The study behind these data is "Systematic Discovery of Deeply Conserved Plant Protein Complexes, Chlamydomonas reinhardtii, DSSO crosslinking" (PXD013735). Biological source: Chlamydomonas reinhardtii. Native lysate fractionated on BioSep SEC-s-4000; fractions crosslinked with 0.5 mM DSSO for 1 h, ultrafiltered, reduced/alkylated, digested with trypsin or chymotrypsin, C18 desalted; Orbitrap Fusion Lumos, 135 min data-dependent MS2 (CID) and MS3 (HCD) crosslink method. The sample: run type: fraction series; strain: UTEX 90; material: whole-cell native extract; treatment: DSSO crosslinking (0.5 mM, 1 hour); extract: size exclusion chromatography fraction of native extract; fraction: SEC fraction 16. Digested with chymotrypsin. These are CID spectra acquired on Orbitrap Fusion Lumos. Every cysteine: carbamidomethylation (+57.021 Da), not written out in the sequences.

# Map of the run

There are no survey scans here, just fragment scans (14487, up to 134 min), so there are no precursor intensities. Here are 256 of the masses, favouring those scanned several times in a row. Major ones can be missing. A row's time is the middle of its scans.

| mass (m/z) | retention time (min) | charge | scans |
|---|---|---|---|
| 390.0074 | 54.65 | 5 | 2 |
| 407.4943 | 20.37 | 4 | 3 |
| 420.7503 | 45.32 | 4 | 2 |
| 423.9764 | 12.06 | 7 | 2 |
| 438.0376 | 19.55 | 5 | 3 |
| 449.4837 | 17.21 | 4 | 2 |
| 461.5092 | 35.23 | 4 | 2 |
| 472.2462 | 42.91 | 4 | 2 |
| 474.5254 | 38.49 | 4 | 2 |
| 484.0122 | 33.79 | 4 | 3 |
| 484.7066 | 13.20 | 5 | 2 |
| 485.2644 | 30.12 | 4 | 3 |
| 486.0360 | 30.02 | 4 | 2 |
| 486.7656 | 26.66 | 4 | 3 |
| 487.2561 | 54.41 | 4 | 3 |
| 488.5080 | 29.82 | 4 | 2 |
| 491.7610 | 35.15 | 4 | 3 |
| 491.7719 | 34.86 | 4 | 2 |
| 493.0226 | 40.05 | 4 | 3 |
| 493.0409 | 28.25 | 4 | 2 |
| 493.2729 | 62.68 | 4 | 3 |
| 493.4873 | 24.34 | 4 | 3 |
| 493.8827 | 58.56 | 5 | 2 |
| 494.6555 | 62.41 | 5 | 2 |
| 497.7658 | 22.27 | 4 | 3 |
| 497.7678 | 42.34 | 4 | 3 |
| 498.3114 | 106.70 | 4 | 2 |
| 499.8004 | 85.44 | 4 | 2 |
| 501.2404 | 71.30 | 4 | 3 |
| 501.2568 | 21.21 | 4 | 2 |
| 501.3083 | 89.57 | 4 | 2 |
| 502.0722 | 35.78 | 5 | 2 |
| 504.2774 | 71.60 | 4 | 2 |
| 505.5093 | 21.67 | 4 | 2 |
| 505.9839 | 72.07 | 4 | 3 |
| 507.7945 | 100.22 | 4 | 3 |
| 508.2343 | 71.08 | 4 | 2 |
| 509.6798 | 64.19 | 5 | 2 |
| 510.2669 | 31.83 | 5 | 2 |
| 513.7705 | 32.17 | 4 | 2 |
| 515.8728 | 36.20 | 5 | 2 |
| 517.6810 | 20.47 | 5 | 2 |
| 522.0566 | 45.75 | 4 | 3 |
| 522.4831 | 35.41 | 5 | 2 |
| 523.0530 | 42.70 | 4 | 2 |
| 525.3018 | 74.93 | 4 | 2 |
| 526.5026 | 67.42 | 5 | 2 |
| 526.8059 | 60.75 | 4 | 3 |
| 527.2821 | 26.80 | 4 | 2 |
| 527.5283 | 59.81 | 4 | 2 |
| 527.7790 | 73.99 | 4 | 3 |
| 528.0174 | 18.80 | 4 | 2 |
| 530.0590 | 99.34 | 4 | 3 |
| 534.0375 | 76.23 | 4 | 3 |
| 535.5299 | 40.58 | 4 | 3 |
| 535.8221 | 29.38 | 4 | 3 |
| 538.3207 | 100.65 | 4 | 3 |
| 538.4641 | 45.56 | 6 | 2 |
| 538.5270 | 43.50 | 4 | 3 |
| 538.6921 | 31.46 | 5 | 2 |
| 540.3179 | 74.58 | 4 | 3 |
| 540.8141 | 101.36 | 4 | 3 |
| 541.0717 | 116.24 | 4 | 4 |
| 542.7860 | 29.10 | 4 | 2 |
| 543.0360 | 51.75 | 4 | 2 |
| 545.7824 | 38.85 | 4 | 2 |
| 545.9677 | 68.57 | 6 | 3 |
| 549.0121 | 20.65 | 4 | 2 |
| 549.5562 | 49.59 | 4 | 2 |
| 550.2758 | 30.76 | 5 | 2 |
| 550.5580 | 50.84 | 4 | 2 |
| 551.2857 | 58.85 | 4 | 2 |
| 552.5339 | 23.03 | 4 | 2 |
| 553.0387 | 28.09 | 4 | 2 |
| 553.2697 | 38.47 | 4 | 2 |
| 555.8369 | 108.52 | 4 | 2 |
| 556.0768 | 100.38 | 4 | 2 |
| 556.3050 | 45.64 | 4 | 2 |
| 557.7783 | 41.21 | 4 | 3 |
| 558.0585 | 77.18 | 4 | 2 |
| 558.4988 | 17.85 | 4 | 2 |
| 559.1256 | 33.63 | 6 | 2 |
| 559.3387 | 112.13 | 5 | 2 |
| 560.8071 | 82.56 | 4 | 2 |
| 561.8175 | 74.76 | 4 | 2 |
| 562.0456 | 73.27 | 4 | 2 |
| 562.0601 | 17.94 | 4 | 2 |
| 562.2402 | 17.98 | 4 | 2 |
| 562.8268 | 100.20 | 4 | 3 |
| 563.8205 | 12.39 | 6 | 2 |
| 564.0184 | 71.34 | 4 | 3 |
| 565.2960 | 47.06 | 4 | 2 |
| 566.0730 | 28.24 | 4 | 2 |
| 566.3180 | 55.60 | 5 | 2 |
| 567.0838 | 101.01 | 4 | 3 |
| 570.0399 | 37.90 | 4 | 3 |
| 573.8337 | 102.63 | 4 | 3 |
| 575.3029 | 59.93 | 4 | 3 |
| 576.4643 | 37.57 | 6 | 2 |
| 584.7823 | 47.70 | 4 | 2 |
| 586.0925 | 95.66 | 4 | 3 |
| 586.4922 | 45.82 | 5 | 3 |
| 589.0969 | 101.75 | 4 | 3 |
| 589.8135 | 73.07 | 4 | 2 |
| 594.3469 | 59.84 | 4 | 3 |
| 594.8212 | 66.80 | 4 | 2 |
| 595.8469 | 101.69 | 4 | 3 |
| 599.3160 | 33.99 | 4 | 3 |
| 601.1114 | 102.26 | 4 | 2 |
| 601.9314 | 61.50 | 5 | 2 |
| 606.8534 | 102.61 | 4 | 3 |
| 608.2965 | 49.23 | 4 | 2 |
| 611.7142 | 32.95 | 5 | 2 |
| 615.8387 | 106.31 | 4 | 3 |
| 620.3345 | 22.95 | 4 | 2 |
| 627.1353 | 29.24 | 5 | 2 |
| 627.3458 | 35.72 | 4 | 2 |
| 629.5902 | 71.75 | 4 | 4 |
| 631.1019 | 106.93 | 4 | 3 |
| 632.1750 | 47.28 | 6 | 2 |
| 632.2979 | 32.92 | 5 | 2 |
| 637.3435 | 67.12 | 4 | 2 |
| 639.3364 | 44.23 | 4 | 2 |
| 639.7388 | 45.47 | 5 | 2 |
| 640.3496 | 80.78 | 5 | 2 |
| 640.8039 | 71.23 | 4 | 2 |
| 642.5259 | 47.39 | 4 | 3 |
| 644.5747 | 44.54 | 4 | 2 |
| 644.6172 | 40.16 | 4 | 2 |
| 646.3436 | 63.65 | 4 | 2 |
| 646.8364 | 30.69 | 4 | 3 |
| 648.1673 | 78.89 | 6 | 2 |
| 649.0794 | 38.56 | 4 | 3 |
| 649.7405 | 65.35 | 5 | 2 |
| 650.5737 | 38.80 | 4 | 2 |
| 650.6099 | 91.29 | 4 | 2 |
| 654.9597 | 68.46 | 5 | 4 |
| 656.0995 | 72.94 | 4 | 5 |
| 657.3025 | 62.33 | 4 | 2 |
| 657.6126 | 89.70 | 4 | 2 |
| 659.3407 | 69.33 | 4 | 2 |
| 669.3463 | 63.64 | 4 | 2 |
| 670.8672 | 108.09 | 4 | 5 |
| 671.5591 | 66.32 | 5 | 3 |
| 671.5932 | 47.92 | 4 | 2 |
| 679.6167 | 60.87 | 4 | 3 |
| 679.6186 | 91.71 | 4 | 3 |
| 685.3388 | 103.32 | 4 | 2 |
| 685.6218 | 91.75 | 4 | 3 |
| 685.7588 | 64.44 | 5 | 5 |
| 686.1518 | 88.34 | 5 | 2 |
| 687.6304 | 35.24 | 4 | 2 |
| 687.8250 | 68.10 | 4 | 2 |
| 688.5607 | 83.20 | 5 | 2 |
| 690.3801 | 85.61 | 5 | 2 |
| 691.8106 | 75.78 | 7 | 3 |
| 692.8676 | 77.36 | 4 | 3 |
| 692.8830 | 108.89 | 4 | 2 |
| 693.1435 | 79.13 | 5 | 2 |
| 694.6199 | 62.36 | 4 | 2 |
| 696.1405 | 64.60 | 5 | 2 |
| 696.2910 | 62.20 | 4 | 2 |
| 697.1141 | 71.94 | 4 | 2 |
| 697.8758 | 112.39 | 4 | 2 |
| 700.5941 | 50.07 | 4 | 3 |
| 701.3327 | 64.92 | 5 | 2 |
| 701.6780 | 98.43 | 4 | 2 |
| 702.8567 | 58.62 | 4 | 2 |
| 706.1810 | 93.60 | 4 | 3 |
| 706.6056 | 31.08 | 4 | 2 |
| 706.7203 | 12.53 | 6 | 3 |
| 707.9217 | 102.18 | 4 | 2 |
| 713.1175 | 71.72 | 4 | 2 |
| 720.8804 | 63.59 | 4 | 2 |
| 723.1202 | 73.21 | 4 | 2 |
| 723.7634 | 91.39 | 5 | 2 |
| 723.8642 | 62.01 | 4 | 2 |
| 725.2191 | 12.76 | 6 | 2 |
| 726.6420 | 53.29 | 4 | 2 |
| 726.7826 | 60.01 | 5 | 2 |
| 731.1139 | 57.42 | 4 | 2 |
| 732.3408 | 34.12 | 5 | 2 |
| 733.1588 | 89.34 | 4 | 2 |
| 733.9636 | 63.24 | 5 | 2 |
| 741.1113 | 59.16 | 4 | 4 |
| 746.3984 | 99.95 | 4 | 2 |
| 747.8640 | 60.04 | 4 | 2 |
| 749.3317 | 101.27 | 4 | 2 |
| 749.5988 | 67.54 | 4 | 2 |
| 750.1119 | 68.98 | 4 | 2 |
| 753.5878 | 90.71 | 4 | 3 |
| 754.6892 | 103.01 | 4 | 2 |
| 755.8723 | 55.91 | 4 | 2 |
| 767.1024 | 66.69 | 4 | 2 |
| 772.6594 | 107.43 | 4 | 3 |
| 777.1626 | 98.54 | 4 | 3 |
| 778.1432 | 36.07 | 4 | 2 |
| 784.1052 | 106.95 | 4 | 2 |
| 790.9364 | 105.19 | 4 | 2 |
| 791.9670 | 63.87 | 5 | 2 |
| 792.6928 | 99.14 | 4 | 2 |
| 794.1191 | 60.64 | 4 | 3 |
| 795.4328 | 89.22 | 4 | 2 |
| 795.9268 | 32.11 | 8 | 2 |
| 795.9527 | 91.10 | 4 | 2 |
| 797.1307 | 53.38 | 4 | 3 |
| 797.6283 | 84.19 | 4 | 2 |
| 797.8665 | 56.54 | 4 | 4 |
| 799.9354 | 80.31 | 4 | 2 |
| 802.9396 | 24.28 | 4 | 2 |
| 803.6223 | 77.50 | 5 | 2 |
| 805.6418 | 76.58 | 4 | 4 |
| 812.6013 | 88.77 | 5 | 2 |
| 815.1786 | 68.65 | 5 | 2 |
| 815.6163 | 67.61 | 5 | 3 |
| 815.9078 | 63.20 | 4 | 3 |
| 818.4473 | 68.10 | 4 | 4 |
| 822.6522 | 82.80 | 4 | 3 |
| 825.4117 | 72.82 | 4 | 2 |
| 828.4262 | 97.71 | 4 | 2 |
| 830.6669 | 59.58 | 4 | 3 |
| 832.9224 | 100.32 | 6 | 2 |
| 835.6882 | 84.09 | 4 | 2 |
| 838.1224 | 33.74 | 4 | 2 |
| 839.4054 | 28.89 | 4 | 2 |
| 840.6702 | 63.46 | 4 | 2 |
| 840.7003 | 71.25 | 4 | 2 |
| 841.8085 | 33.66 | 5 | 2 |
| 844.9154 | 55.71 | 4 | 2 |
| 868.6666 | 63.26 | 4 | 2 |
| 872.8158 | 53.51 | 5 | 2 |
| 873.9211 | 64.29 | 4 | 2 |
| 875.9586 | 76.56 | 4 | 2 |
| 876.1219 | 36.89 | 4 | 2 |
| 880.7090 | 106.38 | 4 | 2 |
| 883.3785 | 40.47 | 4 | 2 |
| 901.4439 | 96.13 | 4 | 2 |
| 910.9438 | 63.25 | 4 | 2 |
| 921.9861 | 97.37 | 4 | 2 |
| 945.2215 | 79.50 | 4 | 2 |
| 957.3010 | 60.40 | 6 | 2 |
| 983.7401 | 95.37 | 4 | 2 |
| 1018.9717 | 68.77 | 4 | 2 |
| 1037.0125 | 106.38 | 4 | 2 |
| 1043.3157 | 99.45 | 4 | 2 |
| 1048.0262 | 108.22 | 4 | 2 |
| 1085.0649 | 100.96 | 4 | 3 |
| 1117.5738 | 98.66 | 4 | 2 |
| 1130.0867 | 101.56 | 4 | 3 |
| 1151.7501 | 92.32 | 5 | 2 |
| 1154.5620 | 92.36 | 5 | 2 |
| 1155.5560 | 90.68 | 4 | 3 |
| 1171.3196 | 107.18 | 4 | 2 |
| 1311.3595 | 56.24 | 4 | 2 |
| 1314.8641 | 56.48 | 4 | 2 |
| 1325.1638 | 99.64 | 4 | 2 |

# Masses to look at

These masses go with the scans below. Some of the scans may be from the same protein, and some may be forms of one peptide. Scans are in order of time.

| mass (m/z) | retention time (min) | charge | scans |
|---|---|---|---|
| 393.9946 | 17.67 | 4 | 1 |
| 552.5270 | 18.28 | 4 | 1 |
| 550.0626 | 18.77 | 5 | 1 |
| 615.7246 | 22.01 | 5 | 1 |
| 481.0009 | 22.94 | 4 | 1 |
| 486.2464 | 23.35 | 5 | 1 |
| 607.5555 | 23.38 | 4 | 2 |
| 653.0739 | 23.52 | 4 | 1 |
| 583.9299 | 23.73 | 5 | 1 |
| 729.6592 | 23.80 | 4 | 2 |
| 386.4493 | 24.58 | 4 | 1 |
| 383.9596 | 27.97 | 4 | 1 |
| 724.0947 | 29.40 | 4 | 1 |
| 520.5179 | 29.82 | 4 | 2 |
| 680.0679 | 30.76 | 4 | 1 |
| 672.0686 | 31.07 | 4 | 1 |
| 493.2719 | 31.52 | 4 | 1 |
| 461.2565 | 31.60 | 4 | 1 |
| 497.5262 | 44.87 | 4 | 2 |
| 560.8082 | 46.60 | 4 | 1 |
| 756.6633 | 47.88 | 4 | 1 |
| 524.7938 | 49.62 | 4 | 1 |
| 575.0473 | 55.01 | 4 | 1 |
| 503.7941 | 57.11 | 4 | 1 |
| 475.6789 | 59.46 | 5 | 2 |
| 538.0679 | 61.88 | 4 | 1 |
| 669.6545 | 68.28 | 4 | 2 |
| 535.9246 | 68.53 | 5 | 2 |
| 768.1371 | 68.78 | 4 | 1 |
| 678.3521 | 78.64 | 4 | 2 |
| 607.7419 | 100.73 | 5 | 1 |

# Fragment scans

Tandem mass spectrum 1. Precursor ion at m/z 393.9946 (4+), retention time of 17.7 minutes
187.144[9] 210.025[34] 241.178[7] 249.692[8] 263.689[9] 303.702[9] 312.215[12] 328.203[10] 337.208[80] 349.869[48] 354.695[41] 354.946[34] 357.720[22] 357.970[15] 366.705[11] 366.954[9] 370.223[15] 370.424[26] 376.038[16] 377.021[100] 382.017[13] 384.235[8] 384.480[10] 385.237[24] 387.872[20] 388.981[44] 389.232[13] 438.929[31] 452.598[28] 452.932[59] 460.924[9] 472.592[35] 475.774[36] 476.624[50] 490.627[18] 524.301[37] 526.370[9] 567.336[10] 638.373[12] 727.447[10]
Explained peaks:
m/z 263.689: b5²⁺
m/z 303.702: b6-NH3²⁺
m/z 312.215: b6²⁺
m/z 349.869: y10³⁺
m/z 475.774: y9²⁺
m/z 524.301: y10²⁺
m/z 526.370: b5
Best hit: KGKVIPPGQHGLTKL
Estimated confidence: 60%
Could also be: none
From: Small ribosomal subunit protein uS4c (rps4, P48270), if the peptide is right

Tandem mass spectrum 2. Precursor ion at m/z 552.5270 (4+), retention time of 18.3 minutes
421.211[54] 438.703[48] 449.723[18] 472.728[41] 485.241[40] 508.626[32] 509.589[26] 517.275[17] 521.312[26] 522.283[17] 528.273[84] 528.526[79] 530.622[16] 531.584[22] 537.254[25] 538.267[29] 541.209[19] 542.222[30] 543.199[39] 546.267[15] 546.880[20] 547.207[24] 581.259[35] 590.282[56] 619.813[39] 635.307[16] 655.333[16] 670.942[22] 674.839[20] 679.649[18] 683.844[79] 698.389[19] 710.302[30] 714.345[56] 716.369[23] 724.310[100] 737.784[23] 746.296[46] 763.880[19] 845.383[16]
Explained peaks:
m/z 421.211: b9²⁺
m/z 449.723: b10²⁺
m/z 485.241: b11²⁺
m/z 619.813: y15²⁺
m/z 655.333: y16²⁺
m/z 674.839: y17-H2O²⁺
m/z 683.844: y17²⁺
Best hit: VREDGAAAAGAGTGAAAGAGGNGLKH
Estimated confidence: 60%
Could also be: none
From: Probable M18 family aminopeptidase 2 (CHLRE_10g435300v5, A0A2K3DA52), if the peptide is right

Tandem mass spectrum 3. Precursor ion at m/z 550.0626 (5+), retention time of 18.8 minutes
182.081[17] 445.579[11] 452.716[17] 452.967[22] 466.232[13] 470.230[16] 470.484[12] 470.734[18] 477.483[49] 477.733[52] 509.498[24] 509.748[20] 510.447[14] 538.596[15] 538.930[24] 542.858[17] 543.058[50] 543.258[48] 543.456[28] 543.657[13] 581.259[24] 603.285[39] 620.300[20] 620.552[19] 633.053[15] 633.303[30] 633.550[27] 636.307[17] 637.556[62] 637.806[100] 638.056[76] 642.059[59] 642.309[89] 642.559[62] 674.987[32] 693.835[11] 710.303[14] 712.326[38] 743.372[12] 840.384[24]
Explained peaks:
m/z 182.081: y1
m/z 470.230: y8²⁺
m/z 470.734: y8²⁺ 13C
m/z 581.259: y5-NH3
m/z 603.285: b15³⁺
m/z 636.307: b16³⁺
m/z 712.326: y6
m/z 840.384: y7
Best hit: RGRM[Oxidation]STKEVDEQM[Oxidation]LNVQNKNSSY
Estimated confidence: 60%
Could also be: none
From: Tubulin beta-1/beta-2 chain (TUBB1, P04690), if the peptide is right

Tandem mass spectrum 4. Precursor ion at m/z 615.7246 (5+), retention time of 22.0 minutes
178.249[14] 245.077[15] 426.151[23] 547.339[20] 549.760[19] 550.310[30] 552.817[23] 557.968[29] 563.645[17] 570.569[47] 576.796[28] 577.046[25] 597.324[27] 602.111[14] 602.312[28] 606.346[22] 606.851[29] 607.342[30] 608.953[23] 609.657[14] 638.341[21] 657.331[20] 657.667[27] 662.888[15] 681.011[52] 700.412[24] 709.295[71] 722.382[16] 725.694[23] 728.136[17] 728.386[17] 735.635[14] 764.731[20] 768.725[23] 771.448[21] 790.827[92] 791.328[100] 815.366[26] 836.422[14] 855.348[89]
Explained peaks:
m/z 550.310: b11²⁺
m/z 552.817: y11²⁺
m/z 657.331: b18³⁺
m/z 657.667: b18³⁺ 13C
m/z 662.888: b13²⁺
m/z 681.011: b19³⁺
m/z 725.694: y20³⁺
m/z 771.448: b8
Best hit: GTSRVAAKKEAPKEEEEEAPAPKKAAGFF with an M+1 precursor
Estimated confidence: 60%
Could also be: none
From: Uncharacterized protein (CHLRE_02g081250v5, A0A2K3E0L8), if the peptide is right

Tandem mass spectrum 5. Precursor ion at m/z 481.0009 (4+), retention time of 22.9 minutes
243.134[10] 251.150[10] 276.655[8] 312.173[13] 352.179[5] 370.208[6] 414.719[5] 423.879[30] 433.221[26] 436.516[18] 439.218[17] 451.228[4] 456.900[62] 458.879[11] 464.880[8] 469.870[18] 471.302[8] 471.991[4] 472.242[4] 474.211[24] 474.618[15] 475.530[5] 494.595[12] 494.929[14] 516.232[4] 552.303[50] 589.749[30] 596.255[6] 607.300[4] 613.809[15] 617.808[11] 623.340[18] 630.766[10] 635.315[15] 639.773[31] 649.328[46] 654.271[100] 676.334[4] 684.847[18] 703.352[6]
Explained peaks:
m/z 243.134: int(LE)
m/z 276.655: y4²⁺
m/z 312.173: y5²⁺
m/z 370.208: int(NAAL)
m/z 433.221: b12³⁺
m/z 439.218: y3
m/z 456.900: b13³⁺
m/z 494.595: b14³⁺
m/z 494.929: b14³⁺ 13C
m/z 552.303: y4
m/z 613.809: b11²⁺
m/z 623.340: y5
m/z 649.328: b12²⁺
m/z 676.334: b13-NH3²⁺
m/z 684.847: b13²⁺
Best hit: ALAERQKAEDNAALEKY with an M+1 precursor
Estimated confidence: 90%
Could also be: none
From: Coiled-coil domain-containing protein 39 (CCDC39, A8IQE0)

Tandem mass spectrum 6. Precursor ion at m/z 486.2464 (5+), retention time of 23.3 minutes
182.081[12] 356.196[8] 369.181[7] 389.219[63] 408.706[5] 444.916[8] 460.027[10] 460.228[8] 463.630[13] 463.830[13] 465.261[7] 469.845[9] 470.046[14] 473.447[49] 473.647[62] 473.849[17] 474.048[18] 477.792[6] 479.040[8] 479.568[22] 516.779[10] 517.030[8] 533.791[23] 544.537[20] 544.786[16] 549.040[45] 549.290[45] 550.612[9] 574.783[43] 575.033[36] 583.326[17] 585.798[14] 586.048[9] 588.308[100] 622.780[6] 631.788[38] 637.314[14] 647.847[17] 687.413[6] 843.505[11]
Explained peaks:
m/z 356.196: y9³⁺
m/z 389.219: y10³⁺
m/z 465.261: y8²⁺
m/z 473.447: prec-CH4SO⁵⁺
m/z 473.647: prec-CH4SO⁵⁺ 13C
m/z 473.849: prec-CH4SO⁵⁺ 13C2
m/z 474.048: prec-CH4SO⁵⁺ 13C3
m/z 533.791: y9²⁺
m/z 583.326: y10²⁺
m/z 622.780: b10-H2O²⁺
m/z 631.788: b10²⁺
m/z 647.847: y11²⁺
Best hit: SM[Oxidation]EERKQEVEVHRDGLRAEL
Estimated confidence: 60%
Could also be: none
From: Coiled-coil domain-containing protein 39 (CCDC39, A8IQE0), if the peptide is right

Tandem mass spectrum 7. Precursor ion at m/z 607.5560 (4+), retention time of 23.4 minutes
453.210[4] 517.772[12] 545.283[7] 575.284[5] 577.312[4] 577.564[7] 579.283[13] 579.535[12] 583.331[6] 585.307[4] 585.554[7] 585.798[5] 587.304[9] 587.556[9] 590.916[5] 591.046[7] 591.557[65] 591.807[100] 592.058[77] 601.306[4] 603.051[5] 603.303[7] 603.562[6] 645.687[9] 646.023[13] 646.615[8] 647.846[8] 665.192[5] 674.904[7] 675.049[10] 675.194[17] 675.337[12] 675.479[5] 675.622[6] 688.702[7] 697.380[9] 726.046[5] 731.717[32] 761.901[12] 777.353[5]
Explained peaks:
m/z 453.210: b7²⁺
m/z 583.331: y10²⁺
m/z 585.798: y19⁴⁺
m/z 591.557: prec-CH4SO⁴⁺
m/z 591.807: prec-CH4SO⁴⁺ 13C
m/z 592.058: prec-CH4SO⁴⁺ 13C2
m/z 603.051: prec-H2O⁴⁺
m/z 603.303: prec-NH3⁴⁺
m/z 645.687: y16³⁺
m/z 646.023: y16³⁺ 13C
m/z 647.846: y11²⁺
m/z 688.702: y17³⁺
m/z 697.380: y12²⁺
m/z 731.717: y18³⁺
m/z 761.901: y13²⁺
m/z 777.353: b6
Best hit: SM[Oxidation]EERKQEVEVHRDGLRAEL
Estimated confidence: 90%
Could also be: none
From: Coiled-coil domain-containing protein 39 (CCDC39, A8IQE0)

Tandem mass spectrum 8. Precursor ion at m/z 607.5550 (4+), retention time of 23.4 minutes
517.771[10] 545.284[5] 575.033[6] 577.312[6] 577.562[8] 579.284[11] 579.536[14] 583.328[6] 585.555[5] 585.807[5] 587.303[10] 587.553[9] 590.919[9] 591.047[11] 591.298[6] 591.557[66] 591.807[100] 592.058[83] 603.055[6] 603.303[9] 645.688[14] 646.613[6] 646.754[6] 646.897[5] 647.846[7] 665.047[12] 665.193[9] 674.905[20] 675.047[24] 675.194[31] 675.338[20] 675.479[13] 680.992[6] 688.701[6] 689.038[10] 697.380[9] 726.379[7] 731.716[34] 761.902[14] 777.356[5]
The same precursor as scan 7 and at about the same time. Recurring here: that scan's b6, y10²⁺, y11²⁺, y12²⁺, y13²⁺, y16³⁺, y17³⁺ and y18³⁺.
Explained peaks:
m/z 583.328: y10²⁺
m/z 591.557: prec-CH4SO⁴⁺
m/z 591.807: prec-CH4SO⁴⁺ 13C
m/z 592.058: prec-CH4SO⁴⁺ 13C2
m/z 603.055: prec-H2O⁴⁺
m/z 603.303: prec-NH3⁴⁺
m/z 645.688: y16³⁺
m/z 647.846: y11²⁺
m/z 688.701: y17³⁺
m/z 689.038: y17³⁺ 13C
m/z 697.380: y12²⁺
m/z 731.716: y18³⁺
m/z 761.902: y13²⁺
m/z 777.356: b6
Best hit: SM[Oxidation]EERKQEVEVHRDGLRAEL
Estimated confidence: 90%
Could also be: none
From: Coiled-coil domain-containing protein 39 (CCDC39, A8IQE0)

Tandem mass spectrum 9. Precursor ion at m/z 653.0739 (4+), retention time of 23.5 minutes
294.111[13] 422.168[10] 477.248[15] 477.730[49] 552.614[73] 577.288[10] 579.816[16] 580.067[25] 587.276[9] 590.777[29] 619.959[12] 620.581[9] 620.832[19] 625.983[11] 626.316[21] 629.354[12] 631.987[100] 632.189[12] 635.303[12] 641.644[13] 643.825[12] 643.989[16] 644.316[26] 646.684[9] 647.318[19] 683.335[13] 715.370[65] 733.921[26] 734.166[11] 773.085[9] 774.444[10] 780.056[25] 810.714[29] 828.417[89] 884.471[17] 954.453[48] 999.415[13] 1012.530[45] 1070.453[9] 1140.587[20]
Explained peaks:
m/z 477.248: y14³⁺
m/z 477.730: b9²⁺
m/z 552.614: y16³⁺
m/z 590.777: b11²⁺
m/z 626.316: b6
m/z 683.335: int(PKEEAQ)
m/z 715.370: y14²⁺
m/z 780.056: y22³⁺
m/z 828.417: y16²⁺
m/z 954.453: b9
Best hit: AAEPKEEAQPEPEEAPAPKKTGTGF
Estimated confidence: 60%
Could also be: none
From: Uncharacterized protein (CHLRE_02g081250v5, A0A2K3E0L8), if the peptide is right

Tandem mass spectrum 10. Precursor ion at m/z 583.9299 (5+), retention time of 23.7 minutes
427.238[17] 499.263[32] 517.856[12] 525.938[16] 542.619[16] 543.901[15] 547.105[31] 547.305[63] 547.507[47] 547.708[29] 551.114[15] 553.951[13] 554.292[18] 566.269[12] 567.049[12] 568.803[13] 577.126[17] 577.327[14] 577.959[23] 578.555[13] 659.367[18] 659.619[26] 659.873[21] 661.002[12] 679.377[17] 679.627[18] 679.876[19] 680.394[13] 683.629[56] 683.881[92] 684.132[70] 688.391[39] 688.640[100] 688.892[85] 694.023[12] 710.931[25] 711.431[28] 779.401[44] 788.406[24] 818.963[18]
Explained peaks:
m/z 427.238: y12³⁺
m/z 499.263: y14³⁺
m/z 517.856: b10²⁺
m/z 547.105: y26⁵⁺
m/z 547.305: y26⁵⁺ 13C
m/z 547.507: y26⁵⁺ 13C2
m/z 547.708: y26⁵⁺ 13C3
m/z 661.002: y19³⁺
m/z 694.023: y20³⁺
m/z 710.931: b14²⁺
m/z 711.431: b14²⁺ 13C
m/z 818.963: b16²⁺
Best hit: ALPKKAKVVVVDGDTDGKSKTGAKEVQF
Estimated confidence: 60%
Could also be: none
From: Uncharacterized protein (CHLRE_02g081250v5, A0A2K3E0L8), if the peptide is right

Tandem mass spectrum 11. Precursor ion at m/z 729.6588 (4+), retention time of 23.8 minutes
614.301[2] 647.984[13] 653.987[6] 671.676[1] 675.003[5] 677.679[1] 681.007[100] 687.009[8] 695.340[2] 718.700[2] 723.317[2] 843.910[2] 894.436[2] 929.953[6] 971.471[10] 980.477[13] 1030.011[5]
Explained peaks: none made
Best hit: ALPKKAKVVVVDGDTDGKSKTGAKEVQF
Estimated confidence: 60%
Could also be: none
From: Uncharacterized protein (CHLRE_02g081250v5, A0A2K3E0L8), if the peptide is right

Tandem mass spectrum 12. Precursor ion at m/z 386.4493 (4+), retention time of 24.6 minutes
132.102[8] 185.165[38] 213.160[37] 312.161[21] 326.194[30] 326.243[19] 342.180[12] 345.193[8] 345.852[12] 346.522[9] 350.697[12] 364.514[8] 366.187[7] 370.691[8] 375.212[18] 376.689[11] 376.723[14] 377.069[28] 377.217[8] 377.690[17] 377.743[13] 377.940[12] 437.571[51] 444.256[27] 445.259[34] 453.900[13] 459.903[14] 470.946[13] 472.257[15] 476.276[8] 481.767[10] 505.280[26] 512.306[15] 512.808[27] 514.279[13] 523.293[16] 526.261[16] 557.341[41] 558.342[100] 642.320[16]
Explained peaks: none made
Best hit: unidentified

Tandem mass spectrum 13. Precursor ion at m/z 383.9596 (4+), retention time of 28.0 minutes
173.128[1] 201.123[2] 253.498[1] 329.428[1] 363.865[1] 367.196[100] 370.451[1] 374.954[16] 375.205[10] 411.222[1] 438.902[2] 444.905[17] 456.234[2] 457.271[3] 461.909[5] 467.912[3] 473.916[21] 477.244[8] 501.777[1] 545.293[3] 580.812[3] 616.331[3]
Explained peaks:
m/z 173.128: a2
m/z 201.123: b2
m/z 253.498: y5³⁺
m/z 363.865: y8³⁺
m/z 411.222: y10³⁺
m/z 444.905: y11³⁺
m/z 473.916: y12³⁺
m/z 501.777: y7²⁺
m/z 545.293: y8²⁺
m/z 580.812: y9²⁺
m/z 616.331: y10²⁺
Best hit: LSTAASEDRLKRW
Estimated confidence: 99%
Could also be: none
From: Peptidase C1A papain C-terminal domain-containing protein (CHLRE_01g010832v5, A0A2K3E5G0)

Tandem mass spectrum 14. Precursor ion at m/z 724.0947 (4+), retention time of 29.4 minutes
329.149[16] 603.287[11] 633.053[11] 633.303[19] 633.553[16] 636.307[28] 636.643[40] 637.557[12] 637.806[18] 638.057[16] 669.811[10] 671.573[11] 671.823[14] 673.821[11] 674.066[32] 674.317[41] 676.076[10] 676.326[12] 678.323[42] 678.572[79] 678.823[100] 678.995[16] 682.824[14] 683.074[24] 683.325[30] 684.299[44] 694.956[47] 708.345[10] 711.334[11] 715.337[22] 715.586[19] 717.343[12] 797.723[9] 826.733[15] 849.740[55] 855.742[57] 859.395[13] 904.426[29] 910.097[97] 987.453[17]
Explained peaks:
m/z 329.149: y2
m/z 603.287: b15³⁺
m/z 636.307: b16³⁺
m/z 636.643: b16³⁺ 13C
m/z 678.995: b17³⁺
m/z 708.345: b12-H2O²⁺
m/z 717.343: b12²⁺
m/z 797.723: b20³⁺
m/z 826.733: b21³⁺
m/z 855.742: b22³⁺
m/z 859.395: y7
m/z 904.426: b15²⁺
m/z 910.097: b23³⁺
m/z 987.453: y8
Best hit: RGRM[Oxidation]STKEVDEQM[Oxidation]LNVQNKNSSYF
Estimated confidence: 90%
Could also be: none
From: Tubulin beta-1/beta-2 chain (TUBB1, P04690)

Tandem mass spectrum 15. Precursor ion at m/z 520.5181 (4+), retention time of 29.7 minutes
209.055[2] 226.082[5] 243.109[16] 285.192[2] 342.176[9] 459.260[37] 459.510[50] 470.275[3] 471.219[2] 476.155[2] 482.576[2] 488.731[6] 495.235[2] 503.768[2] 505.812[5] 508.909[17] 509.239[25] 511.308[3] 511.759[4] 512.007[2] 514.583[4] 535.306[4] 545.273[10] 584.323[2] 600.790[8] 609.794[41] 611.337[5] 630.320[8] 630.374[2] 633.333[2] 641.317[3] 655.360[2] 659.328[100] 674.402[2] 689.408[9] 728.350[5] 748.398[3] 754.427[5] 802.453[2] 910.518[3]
Explained peaks:
m/z 476.155: b4
m/z 535.306: y13³⁺
m/z 611.337: y15³⁺
m/z 630.374: y10-NH3²⁺
m/z 633.333: b16³⁺
m/z 689.408: y11²⁺
m/z 802.453: y13²⁺
Best hit: SCNNPETQIKIKKENIY
Estimated confidence: 90%
Could also be: none
From: eIF5Bbm (EIF5Bbp, D5LAU2)

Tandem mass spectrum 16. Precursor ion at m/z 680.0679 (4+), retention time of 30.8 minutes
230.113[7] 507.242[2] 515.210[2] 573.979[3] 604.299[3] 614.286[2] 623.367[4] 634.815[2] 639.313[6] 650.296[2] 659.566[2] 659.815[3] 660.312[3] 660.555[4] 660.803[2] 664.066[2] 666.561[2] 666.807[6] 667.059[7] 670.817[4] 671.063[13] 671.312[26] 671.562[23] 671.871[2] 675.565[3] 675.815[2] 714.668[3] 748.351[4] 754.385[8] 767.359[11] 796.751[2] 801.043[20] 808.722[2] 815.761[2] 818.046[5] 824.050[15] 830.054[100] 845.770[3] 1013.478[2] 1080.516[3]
Explained peaks:
m/z 230.113: b2
m/z 664.066: prec-CH4SO⁴⁺
m/z 675.565: prec-H2O⁴⁺
m/z 675.815: prec-NH3⁴⁺
m/z 714.668: y19³⁺
m/z 748.351: y20³⁺
m/z 754.385: y14²⁺
m/z 767.359: y21³⁺
m/z 801.043: y22³⁺
m/z 830.054: y23³⁺
Best hit: TQSTGTCNRGM[Oxidation]PGPGERIATGRSFY
Estimated confidence: 90%
Could also be: none
From: Peptidase C1A papain C-terminal domain-containing protein (CHLRE_01g010832v5, A0A2K3E5G0)

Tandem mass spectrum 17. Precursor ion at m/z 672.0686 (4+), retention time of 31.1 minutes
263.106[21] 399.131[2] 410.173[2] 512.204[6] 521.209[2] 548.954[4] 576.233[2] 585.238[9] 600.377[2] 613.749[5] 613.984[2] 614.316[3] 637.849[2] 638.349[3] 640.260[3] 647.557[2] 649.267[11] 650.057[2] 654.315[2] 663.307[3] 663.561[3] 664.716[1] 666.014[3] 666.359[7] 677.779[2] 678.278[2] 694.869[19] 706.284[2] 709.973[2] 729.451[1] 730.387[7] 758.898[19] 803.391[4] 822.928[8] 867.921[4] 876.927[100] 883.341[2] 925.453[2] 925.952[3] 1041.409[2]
Explained peaks:
m/z 512.204: b10-H2O²⁺
m/z 521.209: b10²⁺
m/z 548.954: y16³⁺
m/z 576.233: b11-H2O²⁺
m/z 585.238: b11²⁺
m/z 613.749: b12²⁺
m/z 637.849: y11²⁺
m/z 640.260: b13-H2O²⁺
m/z 649.267: b13²⁺
m/z 666.359: y12²⁺
m/z 677.779: b14²⁺
m/z 678.278: b14²⁺ 13C
m/z 694.869: y13²⁺
m/z 706.284: b15²⁺
m/z 730.387: y14²⁺
m/z 758.898: y15²⁺
m/z 822.928: y16²⁺
m/z 883.341: b8
m/z 1041.409: b10
Best hit: DHEEVGSESAQGAGGPVM[Oxidation]RDTITRVA
Estimated confidence: 90%
Could also be: none
From: Probable M18 family aminopeptidase 2 (CHLRE_10g435300v5, A0A2K3DA52)

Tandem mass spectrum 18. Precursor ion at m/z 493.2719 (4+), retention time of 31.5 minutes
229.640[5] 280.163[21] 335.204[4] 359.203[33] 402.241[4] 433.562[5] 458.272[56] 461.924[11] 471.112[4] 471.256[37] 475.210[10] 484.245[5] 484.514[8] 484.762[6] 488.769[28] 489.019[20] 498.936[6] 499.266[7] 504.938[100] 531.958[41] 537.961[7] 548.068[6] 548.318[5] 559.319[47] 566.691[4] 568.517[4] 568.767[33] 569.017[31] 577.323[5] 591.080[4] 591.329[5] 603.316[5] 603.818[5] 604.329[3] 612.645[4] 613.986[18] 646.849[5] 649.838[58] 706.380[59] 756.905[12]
Explained peaks:
m/z 229.640: y4²⁺
m/z 280.163: y5²⁺
m/z 335.204: b6²⁺
m/z 359.203: y3
m/z 433.562: b11³⁺
m/z 458.272: y4
m/z 471.256: b12³⁺
m/z 488.769: prec-H2O⁴⁺
m/z 489.019: prec-NH3⁴⁺
m/z 504.938: b13³⁺
m/z 537.961: b14³⁺
m/z 559.319: y5
m/z 649.838: b11²⁺
m/z 706.380: b12²⁺
m/z 756.905: b13²⁺
Best hit: QRGTLLEKEENITVSPR
Estimated confidence: 90%
Could also be: none
From: Photosystem I reaction center subunit III, chloroplastic (PSAF, P12356)

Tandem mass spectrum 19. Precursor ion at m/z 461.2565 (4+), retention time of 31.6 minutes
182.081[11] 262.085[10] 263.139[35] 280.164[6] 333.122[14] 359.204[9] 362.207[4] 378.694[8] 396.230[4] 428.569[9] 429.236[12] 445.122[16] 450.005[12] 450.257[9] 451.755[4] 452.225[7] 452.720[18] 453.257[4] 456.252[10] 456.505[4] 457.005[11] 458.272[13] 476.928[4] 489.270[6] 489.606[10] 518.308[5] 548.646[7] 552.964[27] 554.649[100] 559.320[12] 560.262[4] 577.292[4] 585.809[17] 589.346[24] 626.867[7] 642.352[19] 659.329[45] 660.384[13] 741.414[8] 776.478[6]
Against scan 18, this peptide measures about 128.06 Da lighter. Recurring here: that scan's y3, y4, y5 and y5²⁺. Shifted by that mass, divided by the ion's charge: scan 18's b11²⁺ to 585.809 (b10²⁺ here), b12²⁺ to 642.352 (b11²⁺ here), b12³⁺ to 428.569 (b11³⁺ here).
Explained peaks:
m/z 280.164: y5²⁺
m/z 359.204: y3
m/z 428.569: b11³⁺
m/z 457.005: prec-NH3⁴⁺
m/z 458.272: y4
m/z 559.320: y5
m/z 577.292: b10-NH3²⁺
m/z 585.809: b10²⁺
m/z 642.352: b11²⁺
Best hit: RGTLLEKEENITVSPR
Estimated confidence: 90%
Could also be: none
From: Photosystem I reaction center subunit III, chloroplastic (PSAF, P12356)

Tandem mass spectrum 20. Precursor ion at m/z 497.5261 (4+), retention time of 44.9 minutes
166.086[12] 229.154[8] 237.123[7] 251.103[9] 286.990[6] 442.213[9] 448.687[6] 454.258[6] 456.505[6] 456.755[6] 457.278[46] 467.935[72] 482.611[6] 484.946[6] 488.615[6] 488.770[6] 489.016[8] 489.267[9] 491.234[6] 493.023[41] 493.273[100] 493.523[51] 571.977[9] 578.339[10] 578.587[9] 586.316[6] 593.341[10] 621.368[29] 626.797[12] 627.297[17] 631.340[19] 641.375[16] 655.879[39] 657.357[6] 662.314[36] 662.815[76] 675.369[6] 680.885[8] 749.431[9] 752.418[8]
Explained peaks:
m/z 166.086: y1
m/z 493.023: prec-H2O⁴⁺
m/z 493.273: prec-NH3⁴⁺
m/z 493.523: prec-NH3⁴⁺ 13C
m/z 675.369: b11-NH3²⁺
m/z 749.431: y6
Best hit: QAERLQQLRDKVAERF
Estimated confidence: 60%
Could also be: none
From: ELMO domain-containing protein (CHLRE_12g557252v5, A0A2K3D5R4), if the peptide is right

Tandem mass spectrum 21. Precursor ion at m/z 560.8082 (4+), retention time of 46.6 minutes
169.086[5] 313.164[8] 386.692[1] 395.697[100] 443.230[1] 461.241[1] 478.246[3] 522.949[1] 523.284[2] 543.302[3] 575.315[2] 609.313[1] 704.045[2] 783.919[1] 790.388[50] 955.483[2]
Explained peaks:
m/z 522.949: b15³⁺
m/z 523.284: b15³⁺ 13C
m/z 575.315: y5
m/z 783.919: b15²⁺
Best hit: KARRADEAAIAGDIQVSEARL
Estimated confidence: 60%
Could also be: none
From: Coiled-coil domain-containing protein 39 (CCDC39, A8IQE0), if the peptide is right

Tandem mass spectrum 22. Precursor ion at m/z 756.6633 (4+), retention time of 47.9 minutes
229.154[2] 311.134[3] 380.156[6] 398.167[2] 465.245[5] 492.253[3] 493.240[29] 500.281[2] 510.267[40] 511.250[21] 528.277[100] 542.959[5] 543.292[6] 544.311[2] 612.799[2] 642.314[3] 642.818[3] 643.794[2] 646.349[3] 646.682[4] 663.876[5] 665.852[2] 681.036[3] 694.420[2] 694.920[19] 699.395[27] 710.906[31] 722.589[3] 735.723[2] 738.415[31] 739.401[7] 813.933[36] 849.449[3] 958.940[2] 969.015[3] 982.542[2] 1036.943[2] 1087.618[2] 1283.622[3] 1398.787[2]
Explained peaks:
m/z 229.154: y2
m/z 465.245: int(PAAAPG)
m/z 500.281: b10-NH3²⁺
m/z 511.250: int(PAPGST)
m/z 542.959: y18³⁺
m/z 543.292: y18³⁺ 13C
m/z 544.311: b11²⁺
m/z 646.349: y22³⁺
m/z 646.682: y22³⁺ 13C
m/z 663.876: b14²⁺
m/z 665.852: y14²⁺
m/z 699.395: b15²⁺
m/z 739.401: b16-NH3²⁺
m/z 813.933: y18²⁺
m/z 849.449: y19²⁺
m/z 969.015: y22²⁺
m/z 1087.618: b11
Best hit: M[Oxidation]ATAVKTALLAPAAAPGAAPPAPGSTAAKHSPL
Estimated confidence: 60%
Could also be: none
From: Probable M18 family aminopeptidase 2 (CHLRE_10g435300v5, A0A2K3DA52), if the peptide is right

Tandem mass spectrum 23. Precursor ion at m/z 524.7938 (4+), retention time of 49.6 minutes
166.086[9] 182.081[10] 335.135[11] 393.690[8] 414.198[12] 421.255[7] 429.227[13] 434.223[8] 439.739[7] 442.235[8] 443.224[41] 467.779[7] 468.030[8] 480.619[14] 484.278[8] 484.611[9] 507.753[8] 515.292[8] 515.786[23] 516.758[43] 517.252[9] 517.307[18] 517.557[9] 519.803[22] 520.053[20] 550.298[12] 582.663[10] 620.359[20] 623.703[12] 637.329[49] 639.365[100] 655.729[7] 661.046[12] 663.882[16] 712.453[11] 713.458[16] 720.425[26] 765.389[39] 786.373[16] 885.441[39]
Explained peaks:
m/z 166.086: y1
m/z 421.255: y3
m/z 439.739: y7²⁺
m/z 516.758: y9-NH3²⁺
m/z 550.298: y4
m/z 637.329: y5
m/z 765.389: y6
Best hit: HKKVVVHAFNGIQSERVF with an M+1 precursor
Estimated confidence: 85%
Could also be: none
From: Peptidase M11 gametolysin domain-containing protein (CHLRE_17g718468v5, A0A2K3CQ46)

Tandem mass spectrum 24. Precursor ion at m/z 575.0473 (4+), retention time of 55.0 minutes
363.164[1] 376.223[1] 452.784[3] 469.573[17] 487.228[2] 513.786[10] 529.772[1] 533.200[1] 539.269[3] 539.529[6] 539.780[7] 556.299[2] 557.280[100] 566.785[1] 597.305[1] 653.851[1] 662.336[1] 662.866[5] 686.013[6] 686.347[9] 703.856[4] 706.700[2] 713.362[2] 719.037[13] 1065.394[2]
Explained peaks:
m/z 487.228: b9²⁺
m/z 539.529: y18⁴⁺
m/z 539.780: y18⁴⁺ 13C
m/z 662.336: y16³⁺
m/z 662.866: y11²⁺
m/z 686.013: y17³⁺
m/z 686.347: y17³⁺ 13C
m/z 719.037: y18³⁺
Best hit: AAVARNM[Oxidation]NESLKVPEFRVSY
Estimated confidence: 60%
Could also be: none
From: Dihydrolipoamide acetyltransferase component of pyruvate dehydrogenase complex (CHLRE_03g158900v5, A0A2K3DW88), if the peptide is right

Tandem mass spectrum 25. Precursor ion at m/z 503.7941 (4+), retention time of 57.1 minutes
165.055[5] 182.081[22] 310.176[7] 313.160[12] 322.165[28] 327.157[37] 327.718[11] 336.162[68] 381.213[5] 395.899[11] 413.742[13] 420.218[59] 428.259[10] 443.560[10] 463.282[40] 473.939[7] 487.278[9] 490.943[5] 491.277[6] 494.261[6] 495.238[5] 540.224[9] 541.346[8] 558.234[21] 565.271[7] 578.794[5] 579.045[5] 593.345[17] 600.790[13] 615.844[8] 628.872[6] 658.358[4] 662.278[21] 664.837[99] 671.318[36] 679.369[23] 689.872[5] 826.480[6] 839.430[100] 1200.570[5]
Explained peaks:
m/z 327.718: b6²⁺
m/z 395.899: y11³⁺
m/z 413.742: b8²⁺
m/z 428.259: b4
m/z 490.943: y14³⁺
m/z 491.277: y14³⁺ 13C
m/z 541.346: b5
m/z 593.345: y11²⁺
m/z 679.369: y13²⁺
m/z 826.480: b8
Best hit: ARVTLLGDPTTVQAEAKKL with an M+1 precursor
Estimated confidence: 60%
Could also be: none
From: Phosphate acetyltransferase (CHLRE_17g699000v5, A0A2K3CNT9), if the peptide is right

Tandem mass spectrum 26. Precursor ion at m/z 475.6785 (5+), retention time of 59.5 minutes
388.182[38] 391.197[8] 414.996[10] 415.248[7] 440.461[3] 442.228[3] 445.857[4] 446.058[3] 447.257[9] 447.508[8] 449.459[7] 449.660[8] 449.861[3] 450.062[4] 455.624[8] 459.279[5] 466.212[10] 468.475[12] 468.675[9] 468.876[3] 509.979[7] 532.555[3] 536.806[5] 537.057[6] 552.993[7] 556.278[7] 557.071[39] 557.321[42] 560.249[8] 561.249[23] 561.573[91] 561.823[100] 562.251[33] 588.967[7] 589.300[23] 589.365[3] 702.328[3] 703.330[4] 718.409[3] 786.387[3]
Explained peaks:
m/z 455.624: b13³⁺
m/z 509.979: b14³⁺
m/z 552.993: b15³⁺
m/z 589.365: y5
m/z 718.409: y6
Best hit: ARRGGVKRISGLIYEETRTVL
Estimated confidence: 60%
Could also be: none
From: Histone H4 (H4-I, P50566), if the peptide is right

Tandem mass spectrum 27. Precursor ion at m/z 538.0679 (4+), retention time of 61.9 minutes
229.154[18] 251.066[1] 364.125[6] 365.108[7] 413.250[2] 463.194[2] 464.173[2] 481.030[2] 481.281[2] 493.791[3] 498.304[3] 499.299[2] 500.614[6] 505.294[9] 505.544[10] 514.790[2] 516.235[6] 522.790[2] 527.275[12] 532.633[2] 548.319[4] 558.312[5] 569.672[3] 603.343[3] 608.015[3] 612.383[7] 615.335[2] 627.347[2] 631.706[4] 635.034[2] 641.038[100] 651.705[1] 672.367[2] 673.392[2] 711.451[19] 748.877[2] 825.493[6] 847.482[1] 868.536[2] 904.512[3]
Explained peaks:
m/z 229.154: y2
m/z 569.672: b16³⁺
m/z 608.015: b17³⁺
m/z 641.038: b18³⁺
m/z 673.392: b19³⁺
Best hit: IAVKGEAKPTDKEIIIDVPL
Estimated confidence: 85%
Could also be: none
From: Photosystem I reaction center subunit III, chloroplastic (PSAF, P12356)

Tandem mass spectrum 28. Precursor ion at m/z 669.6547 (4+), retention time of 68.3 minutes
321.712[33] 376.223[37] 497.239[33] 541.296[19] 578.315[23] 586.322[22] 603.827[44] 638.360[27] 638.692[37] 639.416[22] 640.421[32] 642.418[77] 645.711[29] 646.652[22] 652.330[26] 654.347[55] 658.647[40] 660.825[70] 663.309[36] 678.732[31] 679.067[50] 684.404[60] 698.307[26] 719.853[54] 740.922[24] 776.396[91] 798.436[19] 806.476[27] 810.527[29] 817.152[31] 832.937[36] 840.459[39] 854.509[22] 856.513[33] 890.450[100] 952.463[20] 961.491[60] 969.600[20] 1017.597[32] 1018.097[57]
Explained peaks:
m/z 321.712: y6²⁺
m/z 642.418: y6
m/z 645.711: b18³⁺
m/z 678.732: b19³⁺
m/z 679.067: b19³⁺ 13C
m/z 740.922: b14²⁺
m/z 817.152: y23³⁺
m/z 856.513: y8
m/z 969.600: y9
m/z 1017.597: b19²⁺
m/z 1018.097: b19²⁺ 13C
Best hit: LIAVKGEAKPTDKEIIIDVPLATKL
Estimated confidence: 90%
Could also be: none
From: Photosystem I reaction center subunit III, chloroplastic (PSAF, P12356)

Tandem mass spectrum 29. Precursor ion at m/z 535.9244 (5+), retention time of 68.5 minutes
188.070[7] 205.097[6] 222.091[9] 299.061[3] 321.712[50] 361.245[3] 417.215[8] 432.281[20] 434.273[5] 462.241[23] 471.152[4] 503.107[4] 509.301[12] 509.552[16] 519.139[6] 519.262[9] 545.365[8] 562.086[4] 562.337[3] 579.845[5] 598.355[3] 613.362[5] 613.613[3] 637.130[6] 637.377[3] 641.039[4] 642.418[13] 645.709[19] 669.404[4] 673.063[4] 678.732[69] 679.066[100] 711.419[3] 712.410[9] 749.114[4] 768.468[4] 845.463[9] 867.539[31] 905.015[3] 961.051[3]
The same neutral mass as scan 28, in a different charge state and at about the same time. The peaks in common include that scan's b18³⁺, b19³⁺, y6 and y6²⁺.
Explained peaks:
m/z 321.712: y6²⁺
m/z 361.245: y3
m/z 432.281: y4
m/z 545.365: y5
m/z 642.418: y6
m/z 645.709: b18³⁺
m/z 678.732: b19³⁺
m/z 679.066: b19³⁺ 13C
Best hit: LIAVKGEAKPTDKEIIIDVPLATKL
Estimated confidence: 60%
Could also be: none
From: Photosystem I reaction center subunit III, chloroplastic (PSAF, P12356), if the peptide is right

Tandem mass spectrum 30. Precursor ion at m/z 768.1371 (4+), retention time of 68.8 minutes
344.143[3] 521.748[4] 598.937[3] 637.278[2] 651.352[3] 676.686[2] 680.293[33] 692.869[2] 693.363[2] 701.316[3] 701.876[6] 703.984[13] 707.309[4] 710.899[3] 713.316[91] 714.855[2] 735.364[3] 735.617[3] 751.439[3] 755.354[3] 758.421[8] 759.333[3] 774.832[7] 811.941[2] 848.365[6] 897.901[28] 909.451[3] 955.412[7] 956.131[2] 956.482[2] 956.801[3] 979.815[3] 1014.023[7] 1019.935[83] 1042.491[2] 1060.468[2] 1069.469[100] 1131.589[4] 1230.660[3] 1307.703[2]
Explained peaks:
m/z 521.748: b9²⁺
m/z 956.131: b26³⁺
m/z 956.482: y18-H2O²⁺
m/z 979.815: b27³⁺
m/z 1014.023: y19²⁺
m/z 1042.491: b9
Best hit: KRANDDNDIPIIEARSTDKPGEDPFAAL with an M+1 precursor
Estimated confidence: 60%
Could also be: none
From: Ribosome biogenesis regulatory protein (CHLRE_01g020950v5, A0A2K3E650), if the peptide is right

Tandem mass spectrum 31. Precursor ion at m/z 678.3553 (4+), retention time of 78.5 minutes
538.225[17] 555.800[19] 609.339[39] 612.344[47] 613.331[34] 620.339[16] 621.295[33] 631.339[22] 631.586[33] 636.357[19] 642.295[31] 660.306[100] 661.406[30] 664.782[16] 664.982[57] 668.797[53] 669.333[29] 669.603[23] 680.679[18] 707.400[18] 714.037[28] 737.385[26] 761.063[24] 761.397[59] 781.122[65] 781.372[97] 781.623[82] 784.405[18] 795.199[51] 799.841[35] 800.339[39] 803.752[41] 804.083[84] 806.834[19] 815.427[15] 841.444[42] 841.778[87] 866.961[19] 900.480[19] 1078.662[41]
Explained peaks:
m/z 631.339: y22⁴⁺
m/z 631.586: y22⁴⁺ 13C
m/z 680.679: b19³⁺
m/z 737.385: y19³⁺
m/z 761.063: y20³⁺
m/z 761.397: y20³⁺ 13C
m/z 784.405: y13²⁺
m/z 803.752: y21³⁺
m/z 804.083: y21³⁺ 13C
m/z 841.444: y22³⁺
m/z 841.778: y22³⁺ 13C
Best hit: STLQAAVARNMNESLKVPEFRVSY
Estimated confidence: 90%
Could also be: none
From: Dihydrolipoamide acetyltransferase component of pyruvate dehydrogenase complex (CHLRE_03g158900v5, A0A2K3DW88)

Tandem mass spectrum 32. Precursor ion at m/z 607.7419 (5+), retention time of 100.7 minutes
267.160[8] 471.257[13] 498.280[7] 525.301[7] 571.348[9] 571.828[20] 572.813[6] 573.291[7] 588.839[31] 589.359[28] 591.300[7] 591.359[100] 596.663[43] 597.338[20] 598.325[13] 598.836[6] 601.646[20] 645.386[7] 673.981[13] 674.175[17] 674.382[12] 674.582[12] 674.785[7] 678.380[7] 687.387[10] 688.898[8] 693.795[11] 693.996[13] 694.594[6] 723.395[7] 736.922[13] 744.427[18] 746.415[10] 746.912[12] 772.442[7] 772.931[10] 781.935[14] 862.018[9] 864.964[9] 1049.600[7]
Explained peaks:
m/z 588.839: y10²⁺
m/z 645.386: y11²⁺
m/z 678.380: b13-H2O²⁺
m/z 687.387: b13²⁺
m/z 688.898: y12²⁺
m/z 736.922: b14²⁺
m/z 744.427: b7
m/z 746.415: y13²⁺
m/z 746.912: y13²⁺ 13C
m/z 772.442: b15²⁺
m/z 772.931: y14-H2O²⁺
m/z 781.935: y14²⁺
m/z 864.964: b17-NH3²⁺
Best hit: SVKTTNLLEKASTVADSIVDALEKRKAF
Estimated confidence: 90%
Could also be: none
From: Small ribosomal subunit protein uS3c (rps3, Q08365)

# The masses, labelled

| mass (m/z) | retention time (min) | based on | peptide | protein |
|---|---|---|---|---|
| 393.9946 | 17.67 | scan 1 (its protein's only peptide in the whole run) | KGKVIPPGQHGLTKL (uncertain) | rps4, if the peptide is right (rests on one peptide) |
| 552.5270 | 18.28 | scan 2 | VREDGAAAAGAGTGAAAGAGGNGLKH (uncertain) | Probable M18 family aminopeptidase 2 (A0A2K3DA52), if the peptide is right |
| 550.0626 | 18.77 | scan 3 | RGRM[Oxidation]STKEVDEQM[Oxidation]LNVQNKNSSY (uncertain) | TUBB1, if the peptide is right |
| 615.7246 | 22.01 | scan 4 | GTSRVAAKKEAPKEEEEEAPAPKKAAGFF with an M+1 precursor (uncertain) | Uncharacterized protein (A0A2K3E0L8), if the peptide is right |
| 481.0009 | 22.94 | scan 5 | ALAERQKAEDNAALEKY with an M+1 precursor | CCDC39 |
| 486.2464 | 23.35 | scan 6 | SM[Oxidation]EERKQEVEVHRDGLRAEL (uncertain) | CCDC39, if the peptide is right |
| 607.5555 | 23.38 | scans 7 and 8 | SM[Oxidation]EERKQEVEVHRDGLRAEL | CCDC39 |
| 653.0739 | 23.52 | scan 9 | AAEPKEEAQPEPEEAPAPKKTGTGF (uncertain) | Uncharacterized protein (A0A2K3E0L8), if the peptide is right |
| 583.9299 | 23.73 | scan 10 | ALPKKAKVVVVDGDTDGKSKTGAKEVQF (uncertain) | Uncharacterized protein (A0A2K3E0L8), if the peptide is right |
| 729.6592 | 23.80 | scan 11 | ALPKKAKVVVVDGDTDGKSKTGAKEVQF (uncertain) | Uncharacterized protein (A0A2K3E0L8), if the peptide is right |
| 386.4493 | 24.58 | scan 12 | not assigned | - |
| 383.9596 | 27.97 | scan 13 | LSTAASEDRLKRW | Peptidase C1A papain C-terminal domain-containing protein (A0A2K3E5G0) |
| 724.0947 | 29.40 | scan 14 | RGRM[Oxidation]STKEVDEQM[Oxidation]LNVQNKNSSYF | TUBB1 |
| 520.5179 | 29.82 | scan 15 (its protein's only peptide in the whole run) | SCNNPETQIKIKKENIY | EIF5Bbp (rests on one peptide) |
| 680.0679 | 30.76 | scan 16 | TQSTGTCNRGM[Oxidation]PGPGERIATGRSFY | Peptidase C1A papain C-terminal domain-containing protein (A0A2K3E5G0) |
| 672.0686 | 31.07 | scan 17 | DHEEVGSESAQGAGGPVM[Oxidation]RDTITRVA | Probable M18 family aminopeptidase 2 (A0A2K3DA52) |
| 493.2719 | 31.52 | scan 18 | QRGTLLEKEENITVSPR | PSAF |
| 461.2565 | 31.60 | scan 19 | RGTLLEKEENITVSPR | PSAF |
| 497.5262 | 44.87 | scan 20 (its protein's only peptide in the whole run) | QAERLQQLRDKVAERF (uncertain) | ELMO domain-containing protein (A0A2K3D5R4), if the peptide is right (rests on one peptide) |
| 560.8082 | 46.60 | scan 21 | KARRADEAAIAGDIQVSEARL (uncertain) | CCDC39, if the peptide is right |
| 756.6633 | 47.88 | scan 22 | M[Oxidation]ATAVKTALLAPAAAPGAAPPAPGSTAAKHSPL (uncertain) | Probable M18 family aminopeptidase 2 (A0A2K3DA52), if the peptide is right |
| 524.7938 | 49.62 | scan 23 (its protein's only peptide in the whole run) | HKKVVVHAFNGIQSERVF with an M+1 precursor | Peptidase M11 gametolysin domain-containing protein (A0A2K3CQ46) (rests on one peptide) |
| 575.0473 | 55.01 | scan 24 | AAVARNM[Oxidation]NESLKVPEFRVSY (uncertain) | Dihydrolipoamide acetyltransferase component of pyruvate dehydrogenase complex (A0A2K3DW88), if the peptide is right |
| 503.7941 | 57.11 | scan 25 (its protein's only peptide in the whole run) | ARVTLLGDPTTVQAEAKKL with an M+1 precursor (uncertain) | Phosphate acetyltransferase (A0A2K3CNT9), if the peptide is right (rests on one peptide) |
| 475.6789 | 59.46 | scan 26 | ARRGGVKRISGLIYEETRTVL (uncertain) | H4-I, if the peptide is right |
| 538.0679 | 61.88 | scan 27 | IAVKGEAKPTDKEIIIDVPL | PSAF |
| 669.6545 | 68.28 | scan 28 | LIAVKGEAKPTDKEIIIDVPLATKL | PSAF |
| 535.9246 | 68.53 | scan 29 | LIAVKGEAKPTDKEIIIDVPLATKL (uncertain) | PSAF, if the peptide is right |
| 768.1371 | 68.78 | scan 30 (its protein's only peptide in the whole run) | KRANDDNDIPIIEARSTDKPGEDPFAAL with an M+1 precursor (uncertain) | Ribosome biogenesis regulatory protein (A0A2K3E650), if the peptide is right (rests on one peptide) |
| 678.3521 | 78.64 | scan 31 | STLQAAVARNMNESLKVPEFRVSY | Dihydrolipoamide acetyltransferase component of pyruvate dehydrogenase complex (A0A2K3DW88) |
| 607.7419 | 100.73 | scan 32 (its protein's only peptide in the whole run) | SVKTTNLLEKASTVADSIVDALEKRKAF | rps3 (rests on one peptide) |

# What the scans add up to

- Scans 5, 7 and 8: 2 peptides of Coiled-coil domain-containing protein 39 (CCDC39, A8IQE0). These scans cover residues 157-173 and 574-593 of its 894 residues. Scans 6 and 21 may belong here too.
- Scans 13 and 16: 2 peptides of Peptidase C1A papain C-terminal domain-containing protein (CHLRE_01g010832v5, A0A2K3E5G0). These scans cover residues 328-365 of its 620 residues.
- Scans 18, 19, 27 and 28: 4 peptides of Photosystem I reaction center subunit III, chloroplastic (PSAF, P12356). These scans cover residues 171-195 and 211-227 of its 227 residues. Scan 29 may belong here too.